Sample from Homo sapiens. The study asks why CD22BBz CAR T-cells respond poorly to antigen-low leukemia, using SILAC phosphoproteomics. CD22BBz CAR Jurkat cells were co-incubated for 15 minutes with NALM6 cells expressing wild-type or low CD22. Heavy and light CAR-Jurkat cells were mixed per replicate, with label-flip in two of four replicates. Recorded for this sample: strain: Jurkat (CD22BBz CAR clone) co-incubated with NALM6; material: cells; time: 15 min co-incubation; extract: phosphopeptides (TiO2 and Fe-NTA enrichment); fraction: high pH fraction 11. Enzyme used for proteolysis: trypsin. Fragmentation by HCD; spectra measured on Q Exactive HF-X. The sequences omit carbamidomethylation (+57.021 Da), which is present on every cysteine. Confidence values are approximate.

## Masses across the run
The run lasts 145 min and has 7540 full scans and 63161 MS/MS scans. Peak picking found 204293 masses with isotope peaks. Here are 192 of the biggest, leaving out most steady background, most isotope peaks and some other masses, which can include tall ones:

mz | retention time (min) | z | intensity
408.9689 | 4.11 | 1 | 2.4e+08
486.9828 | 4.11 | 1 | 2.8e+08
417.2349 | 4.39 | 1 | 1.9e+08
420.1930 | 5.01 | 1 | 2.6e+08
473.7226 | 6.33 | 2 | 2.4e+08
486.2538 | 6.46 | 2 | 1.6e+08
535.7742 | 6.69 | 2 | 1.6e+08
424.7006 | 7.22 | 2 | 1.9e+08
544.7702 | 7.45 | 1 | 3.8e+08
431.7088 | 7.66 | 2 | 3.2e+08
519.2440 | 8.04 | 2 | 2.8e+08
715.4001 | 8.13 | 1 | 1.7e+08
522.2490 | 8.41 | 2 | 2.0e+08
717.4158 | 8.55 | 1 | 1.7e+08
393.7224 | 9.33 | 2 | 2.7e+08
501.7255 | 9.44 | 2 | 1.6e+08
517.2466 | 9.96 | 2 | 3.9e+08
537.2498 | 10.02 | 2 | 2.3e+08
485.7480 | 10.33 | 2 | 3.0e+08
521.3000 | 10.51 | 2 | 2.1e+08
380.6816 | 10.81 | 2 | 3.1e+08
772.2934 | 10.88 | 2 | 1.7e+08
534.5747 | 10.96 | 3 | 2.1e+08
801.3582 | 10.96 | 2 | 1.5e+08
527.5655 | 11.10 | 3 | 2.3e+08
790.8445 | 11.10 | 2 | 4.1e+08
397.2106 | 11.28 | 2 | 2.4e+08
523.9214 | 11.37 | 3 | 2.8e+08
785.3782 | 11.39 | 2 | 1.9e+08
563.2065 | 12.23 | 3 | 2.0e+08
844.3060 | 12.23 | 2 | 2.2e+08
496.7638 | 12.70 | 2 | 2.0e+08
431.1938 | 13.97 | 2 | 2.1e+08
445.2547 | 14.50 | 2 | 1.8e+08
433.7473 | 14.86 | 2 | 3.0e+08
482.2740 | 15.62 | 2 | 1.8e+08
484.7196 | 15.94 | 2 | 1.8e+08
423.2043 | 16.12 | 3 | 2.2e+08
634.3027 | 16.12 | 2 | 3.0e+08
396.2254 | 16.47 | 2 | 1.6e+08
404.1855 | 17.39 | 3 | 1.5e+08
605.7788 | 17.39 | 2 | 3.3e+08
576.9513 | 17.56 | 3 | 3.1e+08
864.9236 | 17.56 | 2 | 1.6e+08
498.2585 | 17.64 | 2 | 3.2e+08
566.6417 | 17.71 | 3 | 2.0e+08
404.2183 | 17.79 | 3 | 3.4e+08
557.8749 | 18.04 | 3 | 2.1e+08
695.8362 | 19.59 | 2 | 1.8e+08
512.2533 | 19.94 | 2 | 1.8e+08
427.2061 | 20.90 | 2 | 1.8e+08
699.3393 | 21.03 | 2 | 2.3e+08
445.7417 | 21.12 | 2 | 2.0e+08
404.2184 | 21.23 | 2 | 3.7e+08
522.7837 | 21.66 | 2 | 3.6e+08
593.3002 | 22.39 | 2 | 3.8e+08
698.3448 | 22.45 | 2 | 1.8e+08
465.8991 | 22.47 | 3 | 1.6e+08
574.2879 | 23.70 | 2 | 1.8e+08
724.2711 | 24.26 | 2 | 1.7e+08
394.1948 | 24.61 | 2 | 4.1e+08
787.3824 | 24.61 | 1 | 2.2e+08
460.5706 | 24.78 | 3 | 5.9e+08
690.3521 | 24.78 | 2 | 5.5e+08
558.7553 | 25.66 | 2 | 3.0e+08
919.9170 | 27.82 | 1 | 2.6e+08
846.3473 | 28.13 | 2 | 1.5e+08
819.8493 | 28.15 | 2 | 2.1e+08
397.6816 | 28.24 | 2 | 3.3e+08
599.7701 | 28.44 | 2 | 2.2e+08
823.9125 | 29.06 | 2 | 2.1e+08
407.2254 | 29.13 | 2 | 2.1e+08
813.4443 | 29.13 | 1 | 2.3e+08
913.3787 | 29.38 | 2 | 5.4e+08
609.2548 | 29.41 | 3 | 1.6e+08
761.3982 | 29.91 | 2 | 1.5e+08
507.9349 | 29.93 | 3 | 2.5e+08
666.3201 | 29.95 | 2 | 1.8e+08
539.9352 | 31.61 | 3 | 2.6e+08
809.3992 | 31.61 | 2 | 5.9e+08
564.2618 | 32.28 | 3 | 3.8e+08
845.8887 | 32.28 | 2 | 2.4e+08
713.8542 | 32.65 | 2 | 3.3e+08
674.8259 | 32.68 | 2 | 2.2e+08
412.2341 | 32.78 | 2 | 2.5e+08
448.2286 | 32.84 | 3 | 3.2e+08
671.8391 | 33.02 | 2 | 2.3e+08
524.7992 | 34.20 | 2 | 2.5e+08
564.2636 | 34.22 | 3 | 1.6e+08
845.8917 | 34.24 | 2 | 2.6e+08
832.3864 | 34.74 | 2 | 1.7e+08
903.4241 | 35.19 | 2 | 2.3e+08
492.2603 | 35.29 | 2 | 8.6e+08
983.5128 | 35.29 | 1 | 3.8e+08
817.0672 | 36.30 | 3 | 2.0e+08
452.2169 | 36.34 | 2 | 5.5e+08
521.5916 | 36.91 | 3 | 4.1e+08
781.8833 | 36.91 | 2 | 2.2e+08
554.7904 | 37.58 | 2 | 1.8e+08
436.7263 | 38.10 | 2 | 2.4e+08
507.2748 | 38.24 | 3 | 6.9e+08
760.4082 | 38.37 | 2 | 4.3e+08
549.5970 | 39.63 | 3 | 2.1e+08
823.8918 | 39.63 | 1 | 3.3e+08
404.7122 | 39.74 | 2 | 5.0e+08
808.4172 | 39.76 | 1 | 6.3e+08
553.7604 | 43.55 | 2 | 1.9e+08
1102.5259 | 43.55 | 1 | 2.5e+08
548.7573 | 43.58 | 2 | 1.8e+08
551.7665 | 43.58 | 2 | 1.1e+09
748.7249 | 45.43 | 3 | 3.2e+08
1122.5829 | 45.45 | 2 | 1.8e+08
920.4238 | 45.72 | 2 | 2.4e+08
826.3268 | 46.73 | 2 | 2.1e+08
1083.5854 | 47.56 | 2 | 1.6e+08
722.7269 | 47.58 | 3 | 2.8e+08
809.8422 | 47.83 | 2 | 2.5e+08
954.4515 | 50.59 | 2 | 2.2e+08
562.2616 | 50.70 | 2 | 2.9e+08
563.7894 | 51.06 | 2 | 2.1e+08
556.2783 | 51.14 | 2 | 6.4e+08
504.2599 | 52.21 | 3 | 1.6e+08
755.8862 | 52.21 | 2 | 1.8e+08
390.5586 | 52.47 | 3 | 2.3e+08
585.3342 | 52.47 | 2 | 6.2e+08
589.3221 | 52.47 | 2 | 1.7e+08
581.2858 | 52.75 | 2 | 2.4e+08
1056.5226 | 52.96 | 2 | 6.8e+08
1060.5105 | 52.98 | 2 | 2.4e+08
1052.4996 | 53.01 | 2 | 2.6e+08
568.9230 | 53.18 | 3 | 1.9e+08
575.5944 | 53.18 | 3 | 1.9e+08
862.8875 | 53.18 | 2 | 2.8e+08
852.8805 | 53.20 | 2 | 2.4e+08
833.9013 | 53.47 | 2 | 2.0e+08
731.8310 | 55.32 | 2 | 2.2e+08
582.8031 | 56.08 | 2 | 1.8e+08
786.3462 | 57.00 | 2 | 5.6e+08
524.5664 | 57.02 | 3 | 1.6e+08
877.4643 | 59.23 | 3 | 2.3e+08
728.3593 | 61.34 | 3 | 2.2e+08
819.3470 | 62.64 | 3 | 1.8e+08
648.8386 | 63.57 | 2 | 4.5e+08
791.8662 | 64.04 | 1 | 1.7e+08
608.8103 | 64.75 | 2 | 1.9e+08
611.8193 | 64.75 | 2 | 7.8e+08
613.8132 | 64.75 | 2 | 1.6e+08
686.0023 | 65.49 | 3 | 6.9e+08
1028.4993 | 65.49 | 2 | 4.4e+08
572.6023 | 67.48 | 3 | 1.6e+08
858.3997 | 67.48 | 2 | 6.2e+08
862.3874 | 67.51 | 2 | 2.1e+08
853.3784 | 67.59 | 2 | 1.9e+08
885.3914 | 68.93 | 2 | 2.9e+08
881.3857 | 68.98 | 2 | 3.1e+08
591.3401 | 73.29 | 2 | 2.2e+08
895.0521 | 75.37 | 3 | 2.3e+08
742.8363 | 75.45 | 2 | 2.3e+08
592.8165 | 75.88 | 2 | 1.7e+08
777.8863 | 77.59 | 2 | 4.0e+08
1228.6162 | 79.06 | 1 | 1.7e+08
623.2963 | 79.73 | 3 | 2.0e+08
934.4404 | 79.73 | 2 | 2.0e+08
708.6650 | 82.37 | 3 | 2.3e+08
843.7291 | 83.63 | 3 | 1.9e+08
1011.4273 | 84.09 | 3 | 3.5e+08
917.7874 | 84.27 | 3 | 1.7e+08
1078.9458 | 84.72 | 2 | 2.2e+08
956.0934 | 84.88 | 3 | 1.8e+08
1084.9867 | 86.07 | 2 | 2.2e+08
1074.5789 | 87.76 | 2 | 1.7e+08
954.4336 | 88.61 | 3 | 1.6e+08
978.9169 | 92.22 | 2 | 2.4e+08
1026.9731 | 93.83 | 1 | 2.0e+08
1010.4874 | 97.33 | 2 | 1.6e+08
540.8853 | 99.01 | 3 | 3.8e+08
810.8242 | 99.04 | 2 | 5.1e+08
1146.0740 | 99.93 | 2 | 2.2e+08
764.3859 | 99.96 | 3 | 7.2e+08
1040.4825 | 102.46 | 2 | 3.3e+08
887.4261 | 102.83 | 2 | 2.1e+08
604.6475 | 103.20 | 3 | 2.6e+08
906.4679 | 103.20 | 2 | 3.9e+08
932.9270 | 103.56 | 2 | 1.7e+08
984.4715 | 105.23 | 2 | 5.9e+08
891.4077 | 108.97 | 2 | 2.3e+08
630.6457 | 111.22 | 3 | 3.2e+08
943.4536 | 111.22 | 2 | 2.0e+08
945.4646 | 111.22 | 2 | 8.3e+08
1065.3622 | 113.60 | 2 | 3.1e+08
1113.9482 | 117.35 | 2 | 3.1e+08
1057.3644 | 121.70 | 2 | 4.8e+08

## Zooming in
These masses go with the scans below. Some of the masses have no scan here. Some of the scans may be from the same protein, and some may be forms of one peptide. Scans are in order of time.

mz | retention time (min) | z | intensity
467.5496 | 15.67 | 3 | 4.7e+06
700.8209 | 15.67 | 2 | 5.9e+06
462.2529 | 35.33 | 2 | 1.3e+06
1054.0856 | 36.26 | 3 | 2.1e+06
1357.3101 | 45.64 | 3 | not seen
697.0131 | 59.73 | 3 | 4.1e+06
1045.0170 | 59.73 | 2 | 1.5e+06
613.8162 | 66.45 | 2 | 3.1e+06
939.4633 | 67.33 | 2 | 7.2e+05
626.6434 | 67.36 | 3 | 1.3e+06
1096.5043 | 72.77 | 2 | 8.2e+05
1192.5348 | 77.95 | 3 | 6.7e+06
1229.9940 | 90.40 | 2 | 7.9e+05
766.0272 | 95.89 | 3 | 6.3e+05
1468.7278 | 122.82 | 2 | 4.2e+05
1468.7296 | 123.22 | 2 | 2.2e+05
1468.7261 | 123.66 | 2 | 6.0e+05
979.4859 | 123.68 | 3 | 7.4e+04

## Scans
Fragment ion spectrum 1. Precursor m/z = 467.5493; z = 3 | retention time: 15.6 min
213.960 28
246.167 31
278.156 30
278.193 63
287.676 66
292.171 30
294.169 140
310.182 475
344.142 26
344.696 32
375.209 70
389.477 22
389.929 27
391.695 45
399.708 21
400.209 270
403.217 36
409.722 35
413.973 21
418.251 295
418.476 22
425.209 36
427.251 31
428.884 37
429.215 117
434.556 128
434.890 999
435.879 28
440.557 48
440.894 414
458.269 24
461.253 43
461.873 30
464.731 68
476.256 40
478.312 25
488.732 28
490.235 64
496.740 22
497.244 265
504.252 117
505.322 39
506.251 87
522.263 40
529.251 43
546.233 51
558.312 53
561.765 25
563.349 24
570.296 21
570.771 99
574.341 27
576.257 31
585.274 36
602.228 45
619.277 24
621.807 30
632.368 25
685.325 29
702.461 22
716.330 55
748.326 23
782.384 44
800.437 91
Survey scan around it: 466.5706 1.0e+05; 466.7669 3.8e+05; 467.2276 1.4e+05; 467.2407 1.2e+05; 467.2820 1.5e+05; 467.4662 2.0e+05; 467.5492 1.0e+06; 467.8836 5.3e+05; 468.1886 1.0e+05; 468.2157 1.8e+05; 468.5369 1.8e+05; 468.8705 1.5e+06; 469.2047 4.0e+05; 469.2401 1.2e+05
Peaks accounted for: parent-H3PO4+++ at 434.890; y2+ at 310.182; y6++ at 400.209; b8-H3PO4++ at 497.244; y4++ at 294.169; b4-H3PO4+ at 504.252; y9-H3PO4++ at 570.771; b3-H3PO4+ at 375.209; y7++ at 464.731; internal PDR[Label:13C(6)]D at 490.235; b6-H3PO4+ at 716.330; b8++ at 546.233; b4+ at 602.228; y6-NH3++ at 391.695; y6-NH3+ at 782.384; y8++ at 529.251; y3+ at 425.209; b2-H3PO4+ at 246.167; internal DR[Label:13C(6)] at 278.156; parent-NH3+++ at 461.873; y2-H2O+ at 292.171; y5-NH3+ at 685.325; b2+ at 344.142; b9-H3PO4++ at 561.765; internal PDR[Label:13C(6)]DE at 619.277
Leading candidate: R[Label:13C(6)]T[Phospho]EEPDR[Label:13C(6)]DER[Label:13C(6)]
Est. probability: 99%
Source protein: Luc7-like protein 3 (LUC7L3, O95232)

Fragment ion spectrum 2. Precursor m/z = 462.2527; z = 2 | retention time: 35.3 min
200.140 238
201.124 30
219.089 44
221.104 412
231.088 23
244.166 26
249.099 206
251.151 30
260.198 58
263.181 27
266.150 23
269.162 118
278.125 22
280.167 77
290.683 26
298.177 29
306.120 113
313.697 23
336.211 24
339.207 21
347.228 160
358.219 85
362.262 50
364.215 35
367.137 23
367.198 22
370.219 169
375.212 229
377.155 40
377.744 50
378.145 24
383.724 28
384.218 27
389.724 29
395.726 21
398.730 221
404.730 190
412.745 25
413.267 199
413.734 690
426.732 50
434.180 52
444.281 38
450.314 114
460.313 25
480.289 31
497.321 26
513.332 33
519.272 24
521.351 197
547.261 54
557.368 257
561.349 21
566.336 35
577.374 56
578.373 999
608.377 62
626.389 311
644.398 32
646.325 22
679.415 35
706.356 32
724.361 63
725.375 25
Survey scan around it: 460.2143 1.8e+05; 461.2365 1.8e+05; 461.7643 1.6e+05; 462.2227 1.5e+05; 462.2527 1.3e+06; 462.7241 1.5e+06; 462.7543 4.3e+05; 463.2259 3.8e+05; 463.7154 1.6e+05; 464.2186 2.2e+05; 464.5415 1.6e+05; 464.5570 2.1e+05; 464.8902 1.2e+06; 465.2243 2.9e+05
Peaks accounted for: y6-H3PO4+ at 626.389; y5+ at 557.368; b2+ at 200.140; parent-H3PO4++ at 413.267; y3+ at 347.228; b3-H3PO4+ at 269.162; internal PIS-H2O at 280.167; y6+ at 724.361; y2+ at 260.198; y7++ at 426.732; y7-H3PO4++ at 377.744; b6-H3PO4+ at 566.336; b7-H3PO4+ at 679.415; y6-H2O+ at 706.356; internal PIS at 298.177; y4+ at 460.313; internal S[Phospho]PI at 378.145; y6-H3PO4++ at 313.697; b3+ at 367.137
Leading candidate: AKS[Phospho]PISLK
Est. probability: 99%
Source protein: Caspase recruitment domain-containing protein 11 (CARD11, Q9BXL7)

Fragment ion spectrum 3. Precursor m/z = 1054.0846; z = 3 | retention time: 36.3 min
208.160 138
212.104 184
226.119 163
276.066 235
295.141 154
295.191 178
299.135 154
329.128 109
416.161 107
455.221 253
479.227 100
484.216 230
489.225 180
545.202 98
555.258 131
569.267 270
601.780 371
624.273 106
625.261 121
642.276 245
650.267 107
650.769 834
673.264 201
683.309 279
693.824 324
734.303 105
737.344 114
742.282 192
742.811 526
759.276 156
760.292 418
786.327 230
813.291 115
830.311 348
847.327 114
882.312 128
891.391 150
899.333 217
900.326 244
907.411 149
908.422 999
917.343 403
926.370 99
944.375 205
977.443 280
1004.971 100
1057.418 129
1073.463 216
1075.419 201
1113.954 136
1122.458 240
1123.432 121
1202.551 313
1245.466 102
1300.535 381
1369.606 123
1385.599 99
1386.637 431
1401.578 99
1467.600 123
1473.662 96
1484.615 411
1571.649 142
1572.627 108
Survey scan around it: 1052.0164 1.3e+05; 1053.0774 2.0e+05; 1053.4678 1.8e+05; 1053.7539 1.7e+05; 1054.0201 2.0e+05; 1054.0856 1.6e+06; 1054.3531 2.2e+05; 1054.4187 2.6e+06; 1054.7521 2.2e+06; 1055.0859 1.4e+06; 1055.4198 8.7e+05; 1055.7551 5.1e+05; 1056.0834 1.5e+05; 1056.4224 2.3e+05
Peaks accounted for: y8+ at 908.422; y11++ at 650.769; y13++ at 742.811; y13-H3PO4+ at 1386.637; y13+ at 1484.615; b9+ at 917.343; y11+ at 1300.535; y11-H3PO4++ at 601.780; b8+ at 830.311; y13-H3PO4++ at 693.824; y11-H3PO4+ at 1202.551; y9-H3PO4+ at 977.443; y6+ at 683.309; y5+ at 569.267; y4+ at 455.221; y20++ at 1122.458; b2+ at 276.066; internal PNSGQ at 484.216; y14++ at 786.327; b9-H2O+ at 899.333; y20-H3PO4++ at 1073.463; internal PCASEQ at 673.264; y9+ at 1075.419; internal PN at 212.104; y9-H3PO4++ at 489.225; y3+ at 295.191; internal PQ at 226.119; b7+ at 759.276; internal PNS at 299.135; y8-NH3+ at 891.391; y14+ at 1571.649; y2+ at 208.160; y9-H2O+ at 1057.418; y13-NH3+ at 1467.600; b8-NH3+ at 813.291; y14-H3PO4++ at 737.344; internal PCA at 329.128; internal ASPC at 416.161; y13-NH3++ at 734.303; b12+ at 1245.466; internal PCASE at 545.202; y14-H3PO4+ at 1473.662
Leading candidate: DCPNSGQASPCASEQSPSPQS[Phospho]PQNNCSGK[Label:2H(4)]
Est. probability: 99%
Source protein: MLX-interacting protein (MLXIP, Q9HAP2)

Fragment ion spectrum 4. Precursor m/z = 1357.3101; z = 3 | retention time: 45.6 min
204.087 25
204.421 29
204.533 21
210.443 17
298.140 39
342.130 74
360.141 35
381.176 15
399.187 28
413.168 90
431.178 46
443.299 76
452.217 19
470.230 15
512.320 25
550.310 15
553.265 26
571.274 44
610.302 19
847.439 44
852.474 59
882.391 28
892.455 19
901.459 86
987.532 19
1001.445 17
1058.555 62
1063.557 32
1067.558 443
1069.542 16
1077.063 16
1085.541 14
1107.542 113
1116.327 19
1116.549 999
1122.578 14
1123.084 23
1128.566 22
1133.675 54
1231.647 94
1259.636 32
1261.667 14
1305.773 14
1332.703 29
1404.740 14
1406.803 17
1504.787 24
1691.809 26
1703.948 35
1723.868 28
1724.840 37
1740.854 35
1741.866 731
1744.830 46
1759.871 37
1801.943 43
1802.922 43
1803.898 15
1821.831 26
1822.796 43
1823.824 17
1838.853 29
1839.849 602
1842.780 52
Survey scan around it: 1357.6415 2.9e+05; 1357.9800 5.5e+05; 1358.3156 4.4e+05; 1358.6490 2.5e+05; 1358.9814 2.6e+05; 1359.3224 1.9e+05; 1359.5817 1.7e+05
Peaks accounted for: none made
Leading candidate: not identified

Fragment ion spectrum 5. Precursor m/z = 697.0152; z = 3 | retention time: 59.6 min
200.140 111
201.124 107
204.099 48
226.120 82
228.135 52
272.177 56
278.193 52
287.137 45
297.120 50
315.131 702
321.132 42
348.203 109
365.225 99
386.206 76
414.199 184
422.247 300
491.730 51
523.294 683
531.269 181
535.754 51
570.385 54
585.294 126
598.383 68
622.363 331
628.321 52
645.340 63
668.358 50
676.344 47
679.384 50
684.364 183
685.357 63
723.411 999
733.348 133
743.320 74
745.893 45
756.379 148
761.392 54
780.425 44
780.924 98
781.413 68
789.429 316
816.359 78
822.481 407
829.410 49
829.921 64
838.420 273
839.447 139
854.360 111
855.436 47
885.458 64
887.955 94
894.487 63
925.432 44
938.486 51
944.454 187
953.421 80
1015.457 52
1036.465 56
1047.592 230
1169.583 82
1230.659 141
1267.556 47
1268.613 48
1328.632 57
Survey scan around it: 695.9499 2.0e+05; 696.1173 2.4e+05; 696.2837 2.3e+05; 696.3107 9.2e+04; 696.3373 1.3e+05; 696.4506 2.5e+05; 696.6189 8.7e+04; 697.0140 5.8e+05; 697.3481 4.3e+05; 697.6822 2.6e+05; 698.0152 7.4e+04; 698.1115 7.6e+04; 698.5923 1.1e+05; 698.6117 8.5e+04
Peaks accounted for: y7+ at 723.411; b3+ at 315.131; y5+ at 523.294; y8+ at 822.481; y6+ at 622.363; y16-H3PO4++ at 789.429; y4+ at 422.247; y16++ at 838.420; y10+ at 1047.592; b10-H3PO4+ at 944.454; b4+ at 414.199; y14-H3PO4++ at 684.364; y13-H3PO4+ at 1230.659; y14++ at 733.348; b12-H3PO4++ at 585.294; internal QV-CO at 200.140; internal PLH at 348.203; internal VT at 201.124; y3+ at 365.225; y17++ at 887.955; b12-H3PO4+ at 1169.583; internal PQ at 226.120; a4+ at 386.206; y13+ at 1328.632; b7+ at 761.392; internal QV at 228.135; b3-H2O+ at 297.120; y16-H2O++ at 829.410; b12+ at 1267.556; a3+ at 287.137
Leading candidate: GEQVPLHGGS[Phospho]PQVTVTGPSR[Label:13C(6)]
Est. probability: 99%
Source protein: MLX-interacting protein (MLXIP, Q9HAP2)

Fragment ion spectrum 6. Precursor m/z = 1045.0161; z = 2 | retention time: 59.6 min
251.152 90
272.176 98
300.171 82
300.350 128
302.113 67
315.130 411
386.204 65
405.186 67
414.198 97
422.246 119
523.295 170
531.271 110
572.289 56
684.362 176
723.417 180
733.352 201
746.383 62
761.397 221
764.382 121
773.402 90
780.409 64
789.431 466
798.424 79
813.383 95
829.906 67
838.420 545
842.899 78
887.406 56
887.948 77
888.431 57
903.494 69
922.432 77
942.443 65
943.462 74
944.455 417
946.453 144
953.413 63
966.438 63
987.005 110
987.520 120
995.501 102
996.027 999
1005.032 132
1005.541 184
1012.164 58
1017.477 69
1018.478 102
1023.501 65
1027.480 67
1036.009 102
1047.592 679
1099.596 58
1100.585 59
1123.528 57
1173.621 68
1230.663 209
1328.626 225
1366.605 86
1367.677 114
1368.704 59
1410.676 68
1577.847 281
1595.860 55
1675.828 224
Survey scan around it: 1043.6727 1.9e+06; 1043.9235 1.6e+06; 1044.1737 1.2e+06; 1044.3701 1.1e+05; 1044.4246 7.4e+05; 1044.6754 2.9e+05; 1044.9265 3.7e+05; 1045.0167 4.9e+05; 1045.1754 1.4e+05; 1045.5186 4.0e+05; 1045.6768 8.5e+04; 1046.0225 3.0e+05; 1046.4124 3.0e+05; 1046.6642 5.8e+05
Same neutral mass as scan 5, in a different charge state and at about the same time. Shared peaks include scan 5's y4+, y5+, y7+, y10+, y13+, y14++, y16++ and y17++.
Peaks accounted for: parent-H3PO4++ at 996.027; y10+ at 1047.592; y16++ at 838.420; y16-H3PO4++ at 789.431; b10-H3PO4+ at 944.455; b3+ at 315.130; y16-H3PO4+ at 1577.847; y13+ at 1328.626; y16+ at 1675.828; b7+ at 761.397; y13-H3PO4+ at 1230.663; y14++ at 733.352; y7+ at 723.417; y14-H3PO4++ at 684.362; y5+ at 523.295; y4+ at 422.246; parent-H2O++ at 1036.009; b4+ at 414.198; internal LH at 251.152; b13+ at 1366.605; y17++ at 887.948; y18-NH3++ at 943.462; y12-H3PO4+ at 1173.621; y16-NH3++ at 829.906; a4+ at 386.204
Leading candidate: GEQVPLHGGS[Phospho]PQVTVTGPSR[Label:13C(6)]
Est. probability: 90%
Source protein: MLX-interacting protein (MLXIP, Q9HAP2)

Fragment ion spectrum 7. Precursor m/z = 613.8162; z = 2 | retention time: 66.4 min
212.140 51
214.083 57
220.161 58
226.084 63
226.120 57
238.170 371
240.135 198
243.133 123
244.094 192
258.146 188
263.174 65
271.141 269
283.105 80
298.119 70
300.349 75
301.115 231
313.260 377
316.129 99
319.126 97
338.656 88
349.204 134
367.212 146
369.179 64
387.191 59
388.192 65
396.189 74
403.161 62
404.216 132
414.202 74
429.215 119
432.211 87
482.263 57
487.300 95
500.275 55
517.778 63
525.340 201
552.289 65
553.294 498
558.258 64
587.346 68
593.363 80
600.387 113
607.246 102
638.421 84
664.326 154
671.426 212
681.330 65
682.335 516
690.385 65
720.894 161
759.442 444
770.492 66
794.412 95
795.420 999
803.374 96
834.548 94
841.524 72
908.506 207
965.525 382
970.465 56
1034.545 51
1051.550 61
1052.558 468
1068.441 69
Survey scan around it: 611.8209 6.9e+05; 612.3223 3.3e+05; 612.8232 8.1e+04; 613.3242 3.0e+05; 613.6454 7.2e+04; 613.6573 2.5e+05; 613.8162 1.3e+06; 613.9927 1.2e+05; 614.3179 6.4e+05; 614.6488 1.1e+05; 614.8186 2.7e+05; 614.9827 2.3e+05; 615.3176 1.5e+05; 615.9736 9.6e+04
Peaks accounted for: y6+ at 795.420; y5+ at 682.335; y4+ at 553.294; y9+ at 1052.558; y8+ at 965.525; y2+ at 238.170; b4-H2O+ at 301.115; y7+ at 908.506; internal SGL-H2O at 240.135; b3-H2O+ at 244.094; internal SGL at 258.146; y5-H2O+ at 664.326; y3+ at 367.212; y3-H2O+ at 349.204; a5+ at 404.216; internal LE at 243.133; internal LEW at 429.215; internal EW at 316.129; b4+ at 319.126; b5+ at 432.211; b5-H2O+ at 414.202; internal EW-H2O at 298.119; internal LEWE at 558.258; y9-H2O++ at 517.778; internal WES at 403.161; y2-H2O+ at 220.161; y9-H2O+ at 1034.545
Leading candidate: SSSGLLEWESK[Label:2H(4)]
Est. probability: 99%
Source protein: Heterogeneous nuclear ribonucleoprotein L (HNRNPL, P14866)

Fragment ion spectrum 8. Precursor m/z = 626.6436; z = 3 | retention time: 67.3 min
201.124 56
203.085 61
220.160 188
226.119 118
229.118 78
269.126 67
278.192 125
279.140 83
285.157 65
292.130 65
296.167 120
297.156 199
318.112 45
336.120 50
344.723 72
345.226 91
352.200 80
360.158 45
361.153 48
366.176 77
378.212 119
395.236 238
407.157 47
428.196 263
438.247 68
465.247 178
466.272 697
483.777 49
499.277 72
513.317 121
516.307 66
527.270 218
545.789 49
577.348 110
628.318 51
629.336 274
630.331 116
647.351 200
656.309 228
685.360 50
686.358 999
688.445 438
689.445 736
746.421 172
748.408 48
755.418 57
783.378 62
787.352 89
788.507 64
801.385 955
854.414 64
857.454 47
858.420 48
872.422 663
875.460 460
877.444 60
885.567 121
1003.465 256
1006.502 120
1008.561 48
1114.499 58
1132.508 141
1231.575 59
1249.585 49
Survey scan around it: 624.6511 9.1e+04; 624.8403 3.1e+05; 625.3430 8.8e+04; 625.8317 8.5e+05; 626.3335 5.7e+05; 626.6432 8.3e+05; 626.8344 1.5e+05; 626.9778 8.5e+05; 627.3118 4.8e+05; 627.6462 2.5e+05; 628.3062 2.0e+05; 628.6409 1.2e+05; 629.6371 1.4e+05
Peaks accounted for: y6+ at 686.358; y7+ at 801.385; y4+ at 466.272; y8+ at 872.422; b9+ at 875.460; y5+ at 629.336; y8-NH3++ at 428.196; y9+ at 1003.465; y3+ at 395.236; internal PGAAMV at 527.270; b7+ at 647.351; internal PGAA at 297.156; b2+ at 220.160; b8+ at 746.421; y10+ at 1132.508; y2+ at 296.167; b10+ at 1006.502; y3-NH3+ at 378.212; internal PGA at 226.119; b7-NH3+ at 630.331; y2-NH3+ at 279.140; internal VE at 229.118; b6-NH3+ at 499.277; b6+ at 516.307; internal GYA at 292.130; y8-H2O+ at 854.414; y7-H2O+ at 783.378; internal AM at 203.085; y11+ at 1231.575; y10-H2O+ at 1114.499; internal VE-CO at 201.124; internal DGY at 336.120; b13+ at 1249.585; internal ADGY at 407.157; b9-H2O+ at 857.454; internal MAD at 318.112; internal MVE at 360.158
Leading candidate: SK[Label:2H(4)]PGAAMVEMADGYAVDR[Label:13C(6)]
Est. probability: 99%
Source protein: Heterogeneous nuclear ribonucleoprotein L (HNRNPL, P14866)

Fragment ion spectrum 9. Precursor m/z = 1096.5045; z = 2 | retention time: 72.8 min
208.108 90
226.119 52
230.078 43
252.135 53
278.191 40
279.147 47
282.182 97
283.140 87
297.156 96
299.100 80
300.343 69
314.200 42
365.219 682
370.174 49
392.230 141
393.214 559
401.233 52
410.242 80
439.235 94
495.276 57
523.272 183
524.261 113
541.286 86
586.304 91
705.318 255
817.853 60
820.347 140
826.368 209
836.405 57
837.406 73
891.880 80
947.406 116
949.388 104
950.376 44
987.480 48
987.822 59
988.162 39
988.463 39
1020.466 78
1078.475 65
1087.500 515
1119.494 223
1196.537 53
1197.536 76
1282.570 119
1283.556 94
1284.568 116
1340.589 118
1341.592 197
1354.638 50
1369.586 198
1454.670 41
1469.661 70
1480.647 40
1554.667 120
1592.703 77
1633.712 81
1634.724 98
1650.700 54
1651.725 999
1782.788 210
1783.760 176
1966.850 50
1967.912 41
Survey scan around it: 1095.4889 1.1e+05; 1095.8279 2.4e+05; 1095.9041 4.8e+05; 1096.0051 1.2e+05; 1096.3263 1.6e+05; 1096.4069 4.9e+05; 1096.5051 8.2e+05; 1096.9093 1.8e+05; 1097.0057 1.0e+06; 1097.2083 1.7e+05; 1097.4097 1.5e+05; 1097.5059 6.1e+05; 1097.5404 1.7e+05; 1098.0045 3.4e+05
Peaks accounted for: y15+ at 1651.725; b4-NH3+ at 393.214; parent-H2O++ at 1087.500; y6+ at 705.318; y10+ at 1119.494; y16+ at 1782.788; y15++ at 826.368; y12+ at 1369.586; b5-H2O+ at 523.272; b4-H2O+ at 392.230; y7+ at 820.347; y14+ at 1554.667; y11+ at 1282.570; b5-NH3+ at 524.261; y8+ at 949.388; y15-H2O+ iso1 at 1634.724; internal PAI at 282.182; b3+ at 297.156; b2-H2O+ at 208.108; internal PGQ at 283.140; b5+ at 541.286; y15-H2O+ at 1633.712; y16++ at 891.880; b4+ at 410.242; b14-H2O+ at 1469.661; y15-NH3++ at 817.853; y3+ at 401.233; b2+ at 226.119; b13-H2O+ at 1354.638; internal PGQS at 370.174; b3-H2O+ at 279.147; y2+ at 314.200
Leading candidate: QPAIMPGQSYGLEDGSCSYK[Label:2H(4)]
Est. probability: 99%
Source protein: Heterogeneous nuclear ribonucleoprotein L (HNRNPL, P14866)

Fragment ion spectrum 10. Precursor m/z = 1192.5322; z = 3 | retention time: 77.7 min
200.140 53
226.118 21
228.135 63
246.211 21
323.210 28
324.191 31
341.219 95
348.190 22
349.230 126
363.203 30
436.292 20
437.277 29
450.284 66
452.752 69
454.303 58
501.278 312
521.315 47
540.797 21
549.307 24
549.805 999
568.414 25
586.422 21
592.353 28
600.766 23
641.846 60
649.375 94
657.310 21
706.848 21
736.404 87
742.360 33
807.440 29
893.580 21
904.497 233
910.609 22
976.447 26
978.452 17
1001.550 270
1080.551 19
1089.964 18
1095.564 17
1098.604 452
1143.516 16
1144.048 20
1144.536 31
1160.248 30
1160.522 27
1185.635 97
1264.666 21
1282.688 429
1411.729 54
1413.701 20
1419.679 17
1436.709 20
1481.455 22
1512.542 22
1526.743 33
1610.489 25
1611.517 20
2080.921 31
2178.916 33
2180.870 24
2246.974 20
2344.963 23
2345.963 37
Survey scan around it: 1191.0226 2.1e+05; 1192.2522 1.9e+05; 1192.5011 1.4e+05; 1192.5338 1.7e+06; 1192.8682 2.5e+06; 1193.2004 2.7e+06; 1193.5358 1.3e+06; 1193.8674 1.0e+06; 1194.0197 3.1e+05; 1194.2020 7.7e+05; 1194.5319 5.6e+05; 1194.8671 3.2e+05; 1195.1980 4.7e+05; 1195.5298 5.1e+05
Peaks accounted for: y12++ at 549.805; y12+ at 1098.604; y14+ at 1282.688; y11++ at 501.278; y11+ at 1001.550; y10+ at 904.497; y3+ at 349.230; y13+ at 1185.635; b3+ at 341.219; y7+ at 649.375; y8+ at 736.404; y10++ at 452.752; b2+ at 228.135; y14++ at 641.846; b4+ at 454.303; y15+ at 1411.729; a2+ at 200.140; y5+ at 521.315; b3-NH3+ at 324.191; internal PPPA at 363.203; y9+ at 807.440; b4-NH3+ at 437.277; y6+ at 592.353; b3-H2O+ at 323.210; b5-H2O+ at 568.414; b8+ at 910.609; y12-H2O++ at 540.797; y14-H2O+ at 1264.666; b8-NH3+ at 893.580; internal PQ at 226.118; b5+ at 586.422; internal LK[Label:2H(4)] at 246.211; b12+ at 1436.709; b4-H2O+ at 436.292; b12-NH3+ at 1419.679
Leading candidate: QVLLK[Label:2H(4)]PQVS[Phospho]EDDDDS[Phospho]DTDEPSPPPASGAATPAR[Label:13C(6)]
Est. probability: 75%
Competing matches: QVLLK[Label:2H(4)]PQVS[Phospho]EDDDDSDT[Phospho]DEPSPPPASGAATPAR[Label:13C(6)] - 20%
Source protein: MLX-interacting protein (MLXIP, Q9HAP2)

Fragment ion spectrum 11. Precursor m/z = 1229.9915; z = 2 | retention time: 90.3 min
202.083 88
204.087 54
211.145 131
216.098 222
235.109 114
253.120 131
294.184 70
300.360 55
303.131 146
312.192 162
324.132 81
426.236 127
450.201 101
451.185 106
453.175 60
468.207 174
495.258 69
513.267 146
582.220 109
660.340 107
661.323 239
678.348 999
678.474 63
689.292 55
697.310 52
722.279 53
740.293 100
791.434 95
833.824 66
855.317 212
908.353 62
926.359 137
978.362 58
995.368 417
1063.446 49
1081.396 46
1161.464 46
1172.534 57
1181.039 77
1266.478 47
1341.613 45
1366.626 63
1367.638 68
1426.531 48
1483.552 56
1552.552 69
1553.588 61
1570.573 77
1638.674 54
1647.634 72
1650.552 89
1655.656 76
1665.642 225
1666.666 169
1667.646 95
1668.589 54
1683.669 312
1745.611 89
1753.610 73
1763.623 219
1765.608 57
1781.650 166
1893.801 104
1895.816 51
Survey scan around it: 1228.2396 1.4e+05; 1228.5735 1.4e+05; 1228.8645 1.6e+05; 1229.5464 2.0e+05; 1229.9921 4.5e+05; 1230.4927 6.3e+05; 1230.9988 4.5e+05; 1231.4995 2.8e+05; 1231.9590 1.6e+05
Peaks accounted for: y6+ at 678.348; b10-H3PO4+ at 995.368; b17-H3PO4+ at 1683.669; y6-NH3+ at 661.323; internal TN at 216.098; b17-H2O+ at 1763.623; b8+ at 855.317; y4+ at 468.207; b17+ at 1781.650; internal PIT at 312.192; internal PITNS at 513.267; internal TNS at 303.131; b9+ at 926.359; y2+ at 253.120; internal LP at 211.145; internal PITN at 426.236; y2-H2O+ at 235.109; b5+ at 582.220; y6-H2O+ at 660.340; y4-NH3+ at 451.185; b19-H3PO4+ at 1893.801; y4-H2O+ at 450.201; b7+ at 740.293; y7+ at 791.434; b16-H2O+ at 1650.552; internal NS at 202.083; b3+ at 324.132; b16-H3PO4+ at 1570.573; internal PIT-H2O at 294.184; y13+ iso1 at 1367.638; y13+ at 1366.626; b9-H2O+ at 908.353; b4+ at 453.175; b15-H3PO4+ at 1483.552; b7-H2O+ at 722.279; b14-H3PO4+ at 1426.531; b13-H3PO4+ at 1266.478
Leading candidate: GHEEEGTDAS[Phospho]PSSCGSLPITNSF
Est. probability: 90%
Source protein: Caspase recruitment domain-containing protein 11 (CARD11, Q9BXL7)

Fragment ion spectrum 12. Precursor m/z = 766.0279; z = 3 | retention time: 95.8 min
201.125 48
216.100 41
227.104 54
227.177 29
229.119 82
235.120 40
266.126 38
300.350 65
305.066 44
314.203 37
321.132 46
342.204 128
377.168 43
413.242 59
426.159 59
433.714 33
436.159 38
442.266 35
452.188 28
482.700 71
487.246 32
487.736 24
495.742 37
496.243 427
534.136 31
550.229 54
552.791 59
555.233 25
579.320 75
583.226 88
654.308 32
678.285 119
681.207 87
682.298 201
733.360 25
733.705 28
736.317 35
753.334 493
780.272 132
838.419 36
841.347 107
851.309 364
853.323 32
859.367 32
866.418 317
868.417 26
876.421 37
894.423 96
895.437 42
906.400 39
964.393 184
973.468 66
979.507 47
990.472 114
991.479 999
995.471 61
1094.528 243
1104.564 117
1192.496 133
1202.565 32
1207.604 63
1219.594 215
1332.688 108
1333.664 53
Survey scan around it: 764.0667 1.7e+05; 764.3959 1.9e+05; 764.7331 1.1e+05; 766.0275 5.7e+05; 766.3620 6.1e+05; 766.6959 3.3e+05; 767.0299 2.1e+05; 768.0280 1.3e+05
Peaks accounted for: y8+ at 991.479; b7-H3PO4+ at 753.334; y8++ at 496.243; b7+ at 851.309; b8-H3PO4+ at 866.418; b10-H3PO4+ at 1094.528; y10+ at 1219.594; b6-H3PO4+ at 682.298; b8+ at 964.393; b10+ at 1192.496; b6+ at 780.272; internal ILD at 342.204; internal PEGEHQ at 678.285; y9+ at 1104.564; y11+ at 1332.688; y7+ at 894.423; b5-H3PO4+ at 583.226; b5+ at 681.207; internal LD at 229.119; y4+ at 579.320; b8++ at 482.700; y8-H2O+ at 973.468; b11-H3PO4+ at 1207.604; b7++ at 426.159; y9++ at 552.791; internal AILD at 413.242; internal PE at 227.104; internal PEGEH at 550.229; internal LD-CO at 201.125; b9-H3PO4+ at 979.507; b3-H3PO4+ at 321.132; b2+ at 305.066; b7-H3PO4++ at 377.168; b4-H3PO4+ at 436.159; internal HQ at 266.126; y7-H2O+ at 876.421; y2+ at 314.203; y3+ at 442.266; b8-H3PO4++ at 433.714; y10-NH3+ at 1202.565; b4+ at 534.136; internal IL at 227.177; internal GEHQ at 452.188; parent-H3PO4+++ at 733.360; y8-NH3++ at 487.736
Leading candidate: S[Phospho]HNDFVAILDLPEGEHQYK[Label:2H(4)]
Est. probability: 99%
Source protein: 5'-AMP-activated protein kinase subunit beta-2 (PRKAB2, O43741)

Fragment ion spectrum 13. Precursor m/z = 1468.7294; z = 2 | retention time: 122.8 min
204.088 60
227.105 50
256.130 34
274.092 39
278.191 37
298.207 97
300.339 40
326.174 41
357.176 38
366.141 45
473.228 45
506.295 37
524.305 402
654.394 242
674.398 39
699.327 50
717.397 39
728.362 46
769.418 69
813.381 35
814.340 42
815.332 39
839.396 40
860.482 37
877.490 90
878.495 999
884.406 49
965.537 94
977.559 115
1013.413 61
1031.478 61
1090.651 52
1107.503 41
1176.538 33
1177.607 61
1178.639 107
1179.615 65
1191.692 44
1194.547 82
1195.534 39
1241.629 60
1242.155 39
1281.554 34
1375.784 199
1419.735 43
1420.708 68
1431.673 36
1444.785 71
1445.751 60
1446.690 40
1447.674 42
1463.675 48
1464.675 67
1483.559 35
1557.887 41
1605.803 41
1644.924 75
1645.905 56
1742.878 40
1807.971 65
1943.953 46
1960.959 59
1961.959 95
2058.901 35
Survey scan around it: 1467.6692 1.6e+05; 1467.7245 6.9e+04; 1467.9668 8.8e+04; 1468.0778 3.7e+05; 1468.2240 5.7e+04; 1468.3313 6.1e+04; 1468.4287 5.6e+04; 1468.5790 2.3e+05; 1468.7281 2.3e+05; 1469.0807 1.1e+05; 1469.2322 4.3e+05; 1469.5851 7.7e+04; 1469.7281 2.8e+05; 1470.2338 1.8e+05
Peaks accounted for: y8+ at 878.495; y4+ at 524.305; y13+ at 1375.784; y9+ at 977.559; y2+ at 298.207; b20-H3PO4+ iso1 at 1961.959; b12+ at 1194.547; y16-H3PO4+ at 1644.924; y14-H3PO4+ at 1444.785; b15-H3PO4+ iso1 at 1464.675; y17-H3PO4+ at 1807.971; b11+ at 1031.478; y24-H3PO4++ at 1241.629; b20-H3PO4+ at 1960.959; y10+ at 1090.651; b8+ at 699.327; b10+ at 884.406; b15-H3PO4+ at 1463.675; y11+ at 1191.692; parent-H3PO4++ at 1419.735; y15-H3PO4+ at 1557.887; y16+ at 1742.878; b4+ at 357.176; y4-H2O+ at 506.295; y8-H2O+ at 860.482; b9+ at 813.381; b20+ at 2058.901; b13+ at 1281.554; internal PAS at 256.130; b12-H2O+ at 1176.538
Leading candidate: TPASPSSANAFYSLS[Phospho]PSTLVPSGLPEFK[Label:2H(4)]
Est. probability: 90%
Source protein: FERM, ARHGEF and pleckstrin domain-containing protein 2 (FARP2, O94887)

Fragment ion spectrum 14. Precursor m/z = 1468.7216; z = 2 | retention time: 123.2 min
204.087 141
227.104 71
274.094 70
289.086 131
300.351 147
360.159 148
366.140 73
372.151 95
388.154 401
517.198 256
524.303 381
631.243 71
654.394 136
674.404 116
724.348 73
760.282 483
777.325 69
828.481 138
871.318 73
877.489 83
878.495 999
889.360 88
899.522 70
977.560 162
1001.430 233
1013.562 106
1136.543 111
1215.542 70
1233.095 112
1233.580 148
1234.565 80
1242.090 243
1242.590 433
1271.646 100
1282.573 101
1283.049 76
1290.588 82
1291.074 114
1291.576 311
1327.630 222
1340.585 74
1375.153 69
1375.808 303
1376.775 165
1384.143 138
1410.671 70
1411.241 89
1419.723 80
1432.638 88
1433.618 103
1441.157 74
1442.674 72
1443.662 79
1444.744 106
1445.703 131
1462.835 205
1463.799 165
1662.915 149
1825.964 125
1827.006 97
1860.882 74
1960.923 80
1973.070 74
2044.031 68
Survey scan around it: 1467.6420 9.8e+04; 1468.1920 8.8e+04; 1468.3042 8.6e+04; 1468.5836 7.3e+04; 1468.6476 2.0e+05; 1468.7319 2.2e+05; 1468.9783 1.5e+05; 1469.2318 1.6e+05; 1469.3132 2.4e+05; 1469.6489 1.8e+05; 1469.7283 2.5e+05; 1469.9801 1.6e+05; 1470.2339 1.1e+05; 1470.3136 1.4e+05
Same precursor as scan 13 and at about the same time. A modification may sit on another residue here, which would move the fragments between the two sites. The peaks in common include scan 13's y4+, y8+ and y9+.
Peaks accounted for: y8+ at 878.495; y4+ at 524.303; y14+ at 1462.835; y9+ at 977.560; y16+ at 1662.915; y17+ at 1825.964; y19-H2O++ at 1013.562; parent-H3PO4++ at 1419.723; y18+ at 1973.070
Leading candidate: T[Phospho]PASPSSANAFYSLSPSTLVPSGLPEFK[Label:2H(4)]
Est. probability: 55%
Competing matches: TPAS[Phospho]PSSANAFYSLSPSTLVPSGLPEFK[Label:2H(4)] - 30%
Source protein: FERM, ARHGEF and pleckstrin domain-containing protein 2 (FARP2, O94887)

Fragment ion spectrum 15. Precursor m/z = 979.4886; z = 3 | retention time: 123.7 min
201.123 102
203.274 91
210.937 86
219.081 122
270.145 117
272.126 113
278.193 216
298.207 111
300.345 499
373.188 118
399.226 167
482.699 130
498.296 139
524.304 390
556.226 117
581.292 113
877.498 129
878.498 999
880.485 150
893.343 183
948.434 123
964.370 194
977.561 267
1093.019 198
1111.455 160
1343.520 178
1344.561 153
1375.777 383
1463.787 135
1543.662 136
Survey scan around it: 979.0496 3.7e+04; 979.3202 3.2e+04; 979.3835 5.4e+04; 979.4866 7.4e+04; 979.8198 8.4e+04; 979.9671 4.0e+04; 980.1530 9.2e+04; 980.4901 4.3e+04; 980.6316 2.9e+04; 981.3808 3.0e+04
The same neutral mass as scan 13, at another charge. A modification may sit on another residue here, which would move the fragments between the two sites. Shared peaks include scan 13's y2+, y4+, y8+, y9+ and y13+.
Peaks accounted for: y8+ at 878.498; y4+ at 524.304; y13+ at 1375.777; y9+ at 977.561; b10+ at 964.370; b9+ at 893.343; b13-H2O+ at 1343.520; internal PSTL at 399.226; b11+ at 1111.455; internal PSTLV at 498.296; b15-H2O+ at 1543.662; b3+ at 270.145; internal PSGLPE at 581.292; internal PSS at 272.126; y2+ at 298.207; internal SL at 201.123
Leading candidate: TPAS[Phospho]PSSANAFYSLSPSTLVPSGLPEFK[Label:2H(4)]
Est. probability: 55%
Competing matches: TPASPS[Phospho]SANAFYSLSPSTLVPSGLPEFK[Label:2H(4)] - 15%; TPASPSS[Phospho]ANAFYSLSPSTLVPSGLPEFK[Label:2H(4)] - 10%
Source protein: FERM, ARHGEF and pleckstrin domain-containing protein 2 (FARP2, O94887)

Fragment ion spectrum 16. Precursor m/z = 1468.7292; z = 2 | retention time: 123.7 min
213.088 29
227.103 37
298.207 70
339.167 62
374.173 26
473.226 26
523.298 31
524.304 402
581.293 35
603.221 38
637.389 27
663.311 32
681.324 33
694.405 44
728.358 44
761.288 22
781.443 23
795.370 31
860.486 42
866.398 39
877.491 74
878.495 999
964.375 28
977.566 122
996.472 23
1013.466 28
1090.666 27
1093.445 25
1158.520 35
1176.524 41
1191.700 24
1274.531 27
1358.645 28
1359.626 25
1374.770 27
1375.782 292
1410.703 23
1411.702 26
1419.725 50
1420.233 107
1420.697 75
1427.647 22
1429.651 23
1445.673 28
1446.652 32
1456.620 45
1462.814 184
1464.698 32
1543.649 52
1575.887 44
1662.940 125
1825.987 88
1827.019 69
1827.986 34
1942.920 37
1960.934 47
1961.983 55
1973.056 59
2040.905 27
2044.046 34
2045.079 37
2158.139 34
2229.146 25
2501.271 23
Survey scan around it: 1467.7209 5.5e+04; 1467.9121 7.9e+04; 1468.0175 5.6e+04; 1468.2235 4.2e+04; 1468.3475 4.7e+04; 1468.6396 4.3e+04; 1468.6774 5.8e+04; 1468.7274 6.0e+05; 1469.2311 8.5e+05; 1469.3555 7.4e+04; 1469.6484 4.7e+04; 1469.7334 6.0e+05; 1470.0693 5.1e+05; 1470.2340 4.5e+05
The same precursor as scan 13. A modification may sit on another residue here, which would move the fragments between the two sites. Recurring here: that scan's y2+, y4+, y8+, y9+, y10+, y11+ and y13+.
Peaks accounted for: y8+ at 878.495; y4+ at 524.304; y13+ at 1375.782; y14+ at 1462.814; y16+ at 1662.940; y9+ at 977.566; parent-H3PO4++ iso1 at 1420.233; y17+ at 1825.987; y2+ at 298.207; b4-H3PO4+ at 339.167; y18+ at 1973.056; b15-H2O+ at 1543.649; parent-H3PO4++ at 1419.725; b20-H3PO4+ at 1960.934; b14-H2O+ at 1456.620; y6+ at 694.405; y15+ at 1575.887; y8-H2O+ at 860.486; b12-H3PO4+ at 1176.524; b10-H3PO4+ at 866.398; b6-H2O+ at 603.221; internal PE at 227.103; internal PSGLPE at 581.293; y20+ at 2158.139; b8-H3PO4+ at 681.324; b9-H3PO4+ at 795.370; b11-H3PO4+ at 1013.466; b10+ at 964.375; b20-H2O+ at 2040.905; y5+ at 637.389; y10+ at 1090.666; b12+ at 1274.531; internal PEF at 374.173; y21+ at 2229.146; b11-H2O+ at 1093.445; y11+ at 1191.700; y7+ at 781.443; b8-H2O+ at 761.288
Leading candidate: TPAS[Phospho]PSSANAFYSLSPSTLVPSGLPEFK[Label:2H(4)]
Est. probability: 70%
Competing matches: T[Phospho]PASPSSANAFYSLSPSTLVPSGLPEFK[Label:2H(4)] - 15%; TPASPS[Phospho]SANAFYSLSPSTLVPSGLPEFK[Label:2H(4)] - 5%
Source protein: FERM, ARHGEF and pleckstrin domain-containing protein 2 (FARP2, O94887)

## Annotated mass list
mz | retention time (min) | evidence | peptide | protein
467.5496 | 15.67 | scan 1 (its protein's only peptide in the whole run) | R[Label:13C(6)]T[Phospho]EEPDR[Label:13C(6)]DER[Label:13C(6)] | LUC7L3 (rests on one peptide)
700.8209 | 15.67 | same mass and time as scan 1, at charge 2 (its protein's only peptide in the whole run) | R[Label:13C(6)]T[Phospho]EEPDR[Label:13C(6)]DER[Label:13C(6)] | LUC7L3 (rests on one peptide)
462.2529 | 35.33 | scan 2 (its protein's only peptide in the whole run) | AKS[Phospho]PISLK | CARD11 (rests on one peptide)
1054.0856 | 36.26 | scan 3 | DCPNSGQASPCASEQSPSPQS[Phospho]PQNNCSGK[Label:2H(4)] | MLXIP
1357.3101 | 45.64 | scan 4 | unassigned | -
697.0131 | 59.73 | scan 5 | GEQVPLHGGS[Phospho]PQVTVTGPSR[Label:13C(6)] | MLXIP
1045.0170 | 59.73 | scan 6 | GEQVPLHGGS[Phospho]PQVTVTGPSR[Label:13C(6)] | MLXIP
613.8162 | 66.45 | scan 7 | SSSGLLEWESK[Label:2H(4)] | HNRNPL
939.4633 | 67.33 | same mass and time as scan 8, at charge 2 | SK[Label:2H(4)]PGAAMVEMADGYAVDR[Label:13C(6)] | HNRNPL
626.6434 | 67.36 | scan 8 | SK[Label:2H(4)]PGAAMVEMADGYAVDR[Label:13C(6)] | HNRNPL
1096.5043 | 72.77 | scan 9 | QPAIMPGQSYGLEDGSCSYK[Label:2H(4)] | HNRNPL
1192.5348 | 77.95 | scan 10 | QVLLK[Label:2H(4)]PQVS[Phospho]EDDDDS[Phospho]DTDEPSPPPASGAATPAR[Label:13C(6)] (site uncertain) | MLXIP
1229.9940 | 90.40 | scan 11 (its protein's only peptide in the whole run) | GHEEEGTDAS[Phospho]PSSCGSLPITNSF | CARD11 (rests on one peptide)
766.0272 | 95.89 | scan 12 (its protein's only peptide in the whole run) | S[Phospho]HNDFVAILDLPEGEHQYK[Label:2H(4)] | PRKAB2 (rests on one peptide)
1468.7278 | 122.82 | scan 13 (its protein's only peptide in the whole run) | TPASPSSANAFYSLS[Phospho]PSTLVPSGLPEFK[Label:2H(4)] | FARP2 (rests on one peptide)
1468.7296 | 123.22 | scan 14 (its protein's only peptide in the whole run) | T[Phospho]PASPSSANAFYSLSPSTLVPSGLPEFK[Label:2H(4)] (site uncertain) | FARP2 (rests on one peptide)
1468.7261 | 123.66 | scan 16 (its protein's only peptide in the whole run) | TPAS[Phospho]PSSANAFYSLSPSTLVPSGLPEFK[Label:2H(4)] (site uncertain) | FARP2 (rests on one peptide)
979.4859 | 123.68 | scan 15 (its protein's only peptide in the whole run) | TPAS[Phospho]PSSANAFYSLSPSTLVPSGLPEFK[Label:2H(4)] (site uncertain) | FARP2 (rests on one peptide)

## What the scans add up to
- Scans 2 and 11: 2 peptides of Caspase recruitment domain-containing protein 11 (CARD11, Q9BXL7). These scans cover residues 510-517 and 526-548 of its 1154 residues.
- Scans 3, 5, 6 and 10: 3 peptides of MLX-interacting protein (MLXIP, Q9HAP2). These scans cover residues 19-51 and 660-708 of its 919 residues.
- Scans 7, 8 and 9: 3 peptides of Heterogeneous nuclear ribonucleoprotein L (HNRNPL, P14866). These scans cover residues 417-434, 456-475 and 542-552 of its 589 residues.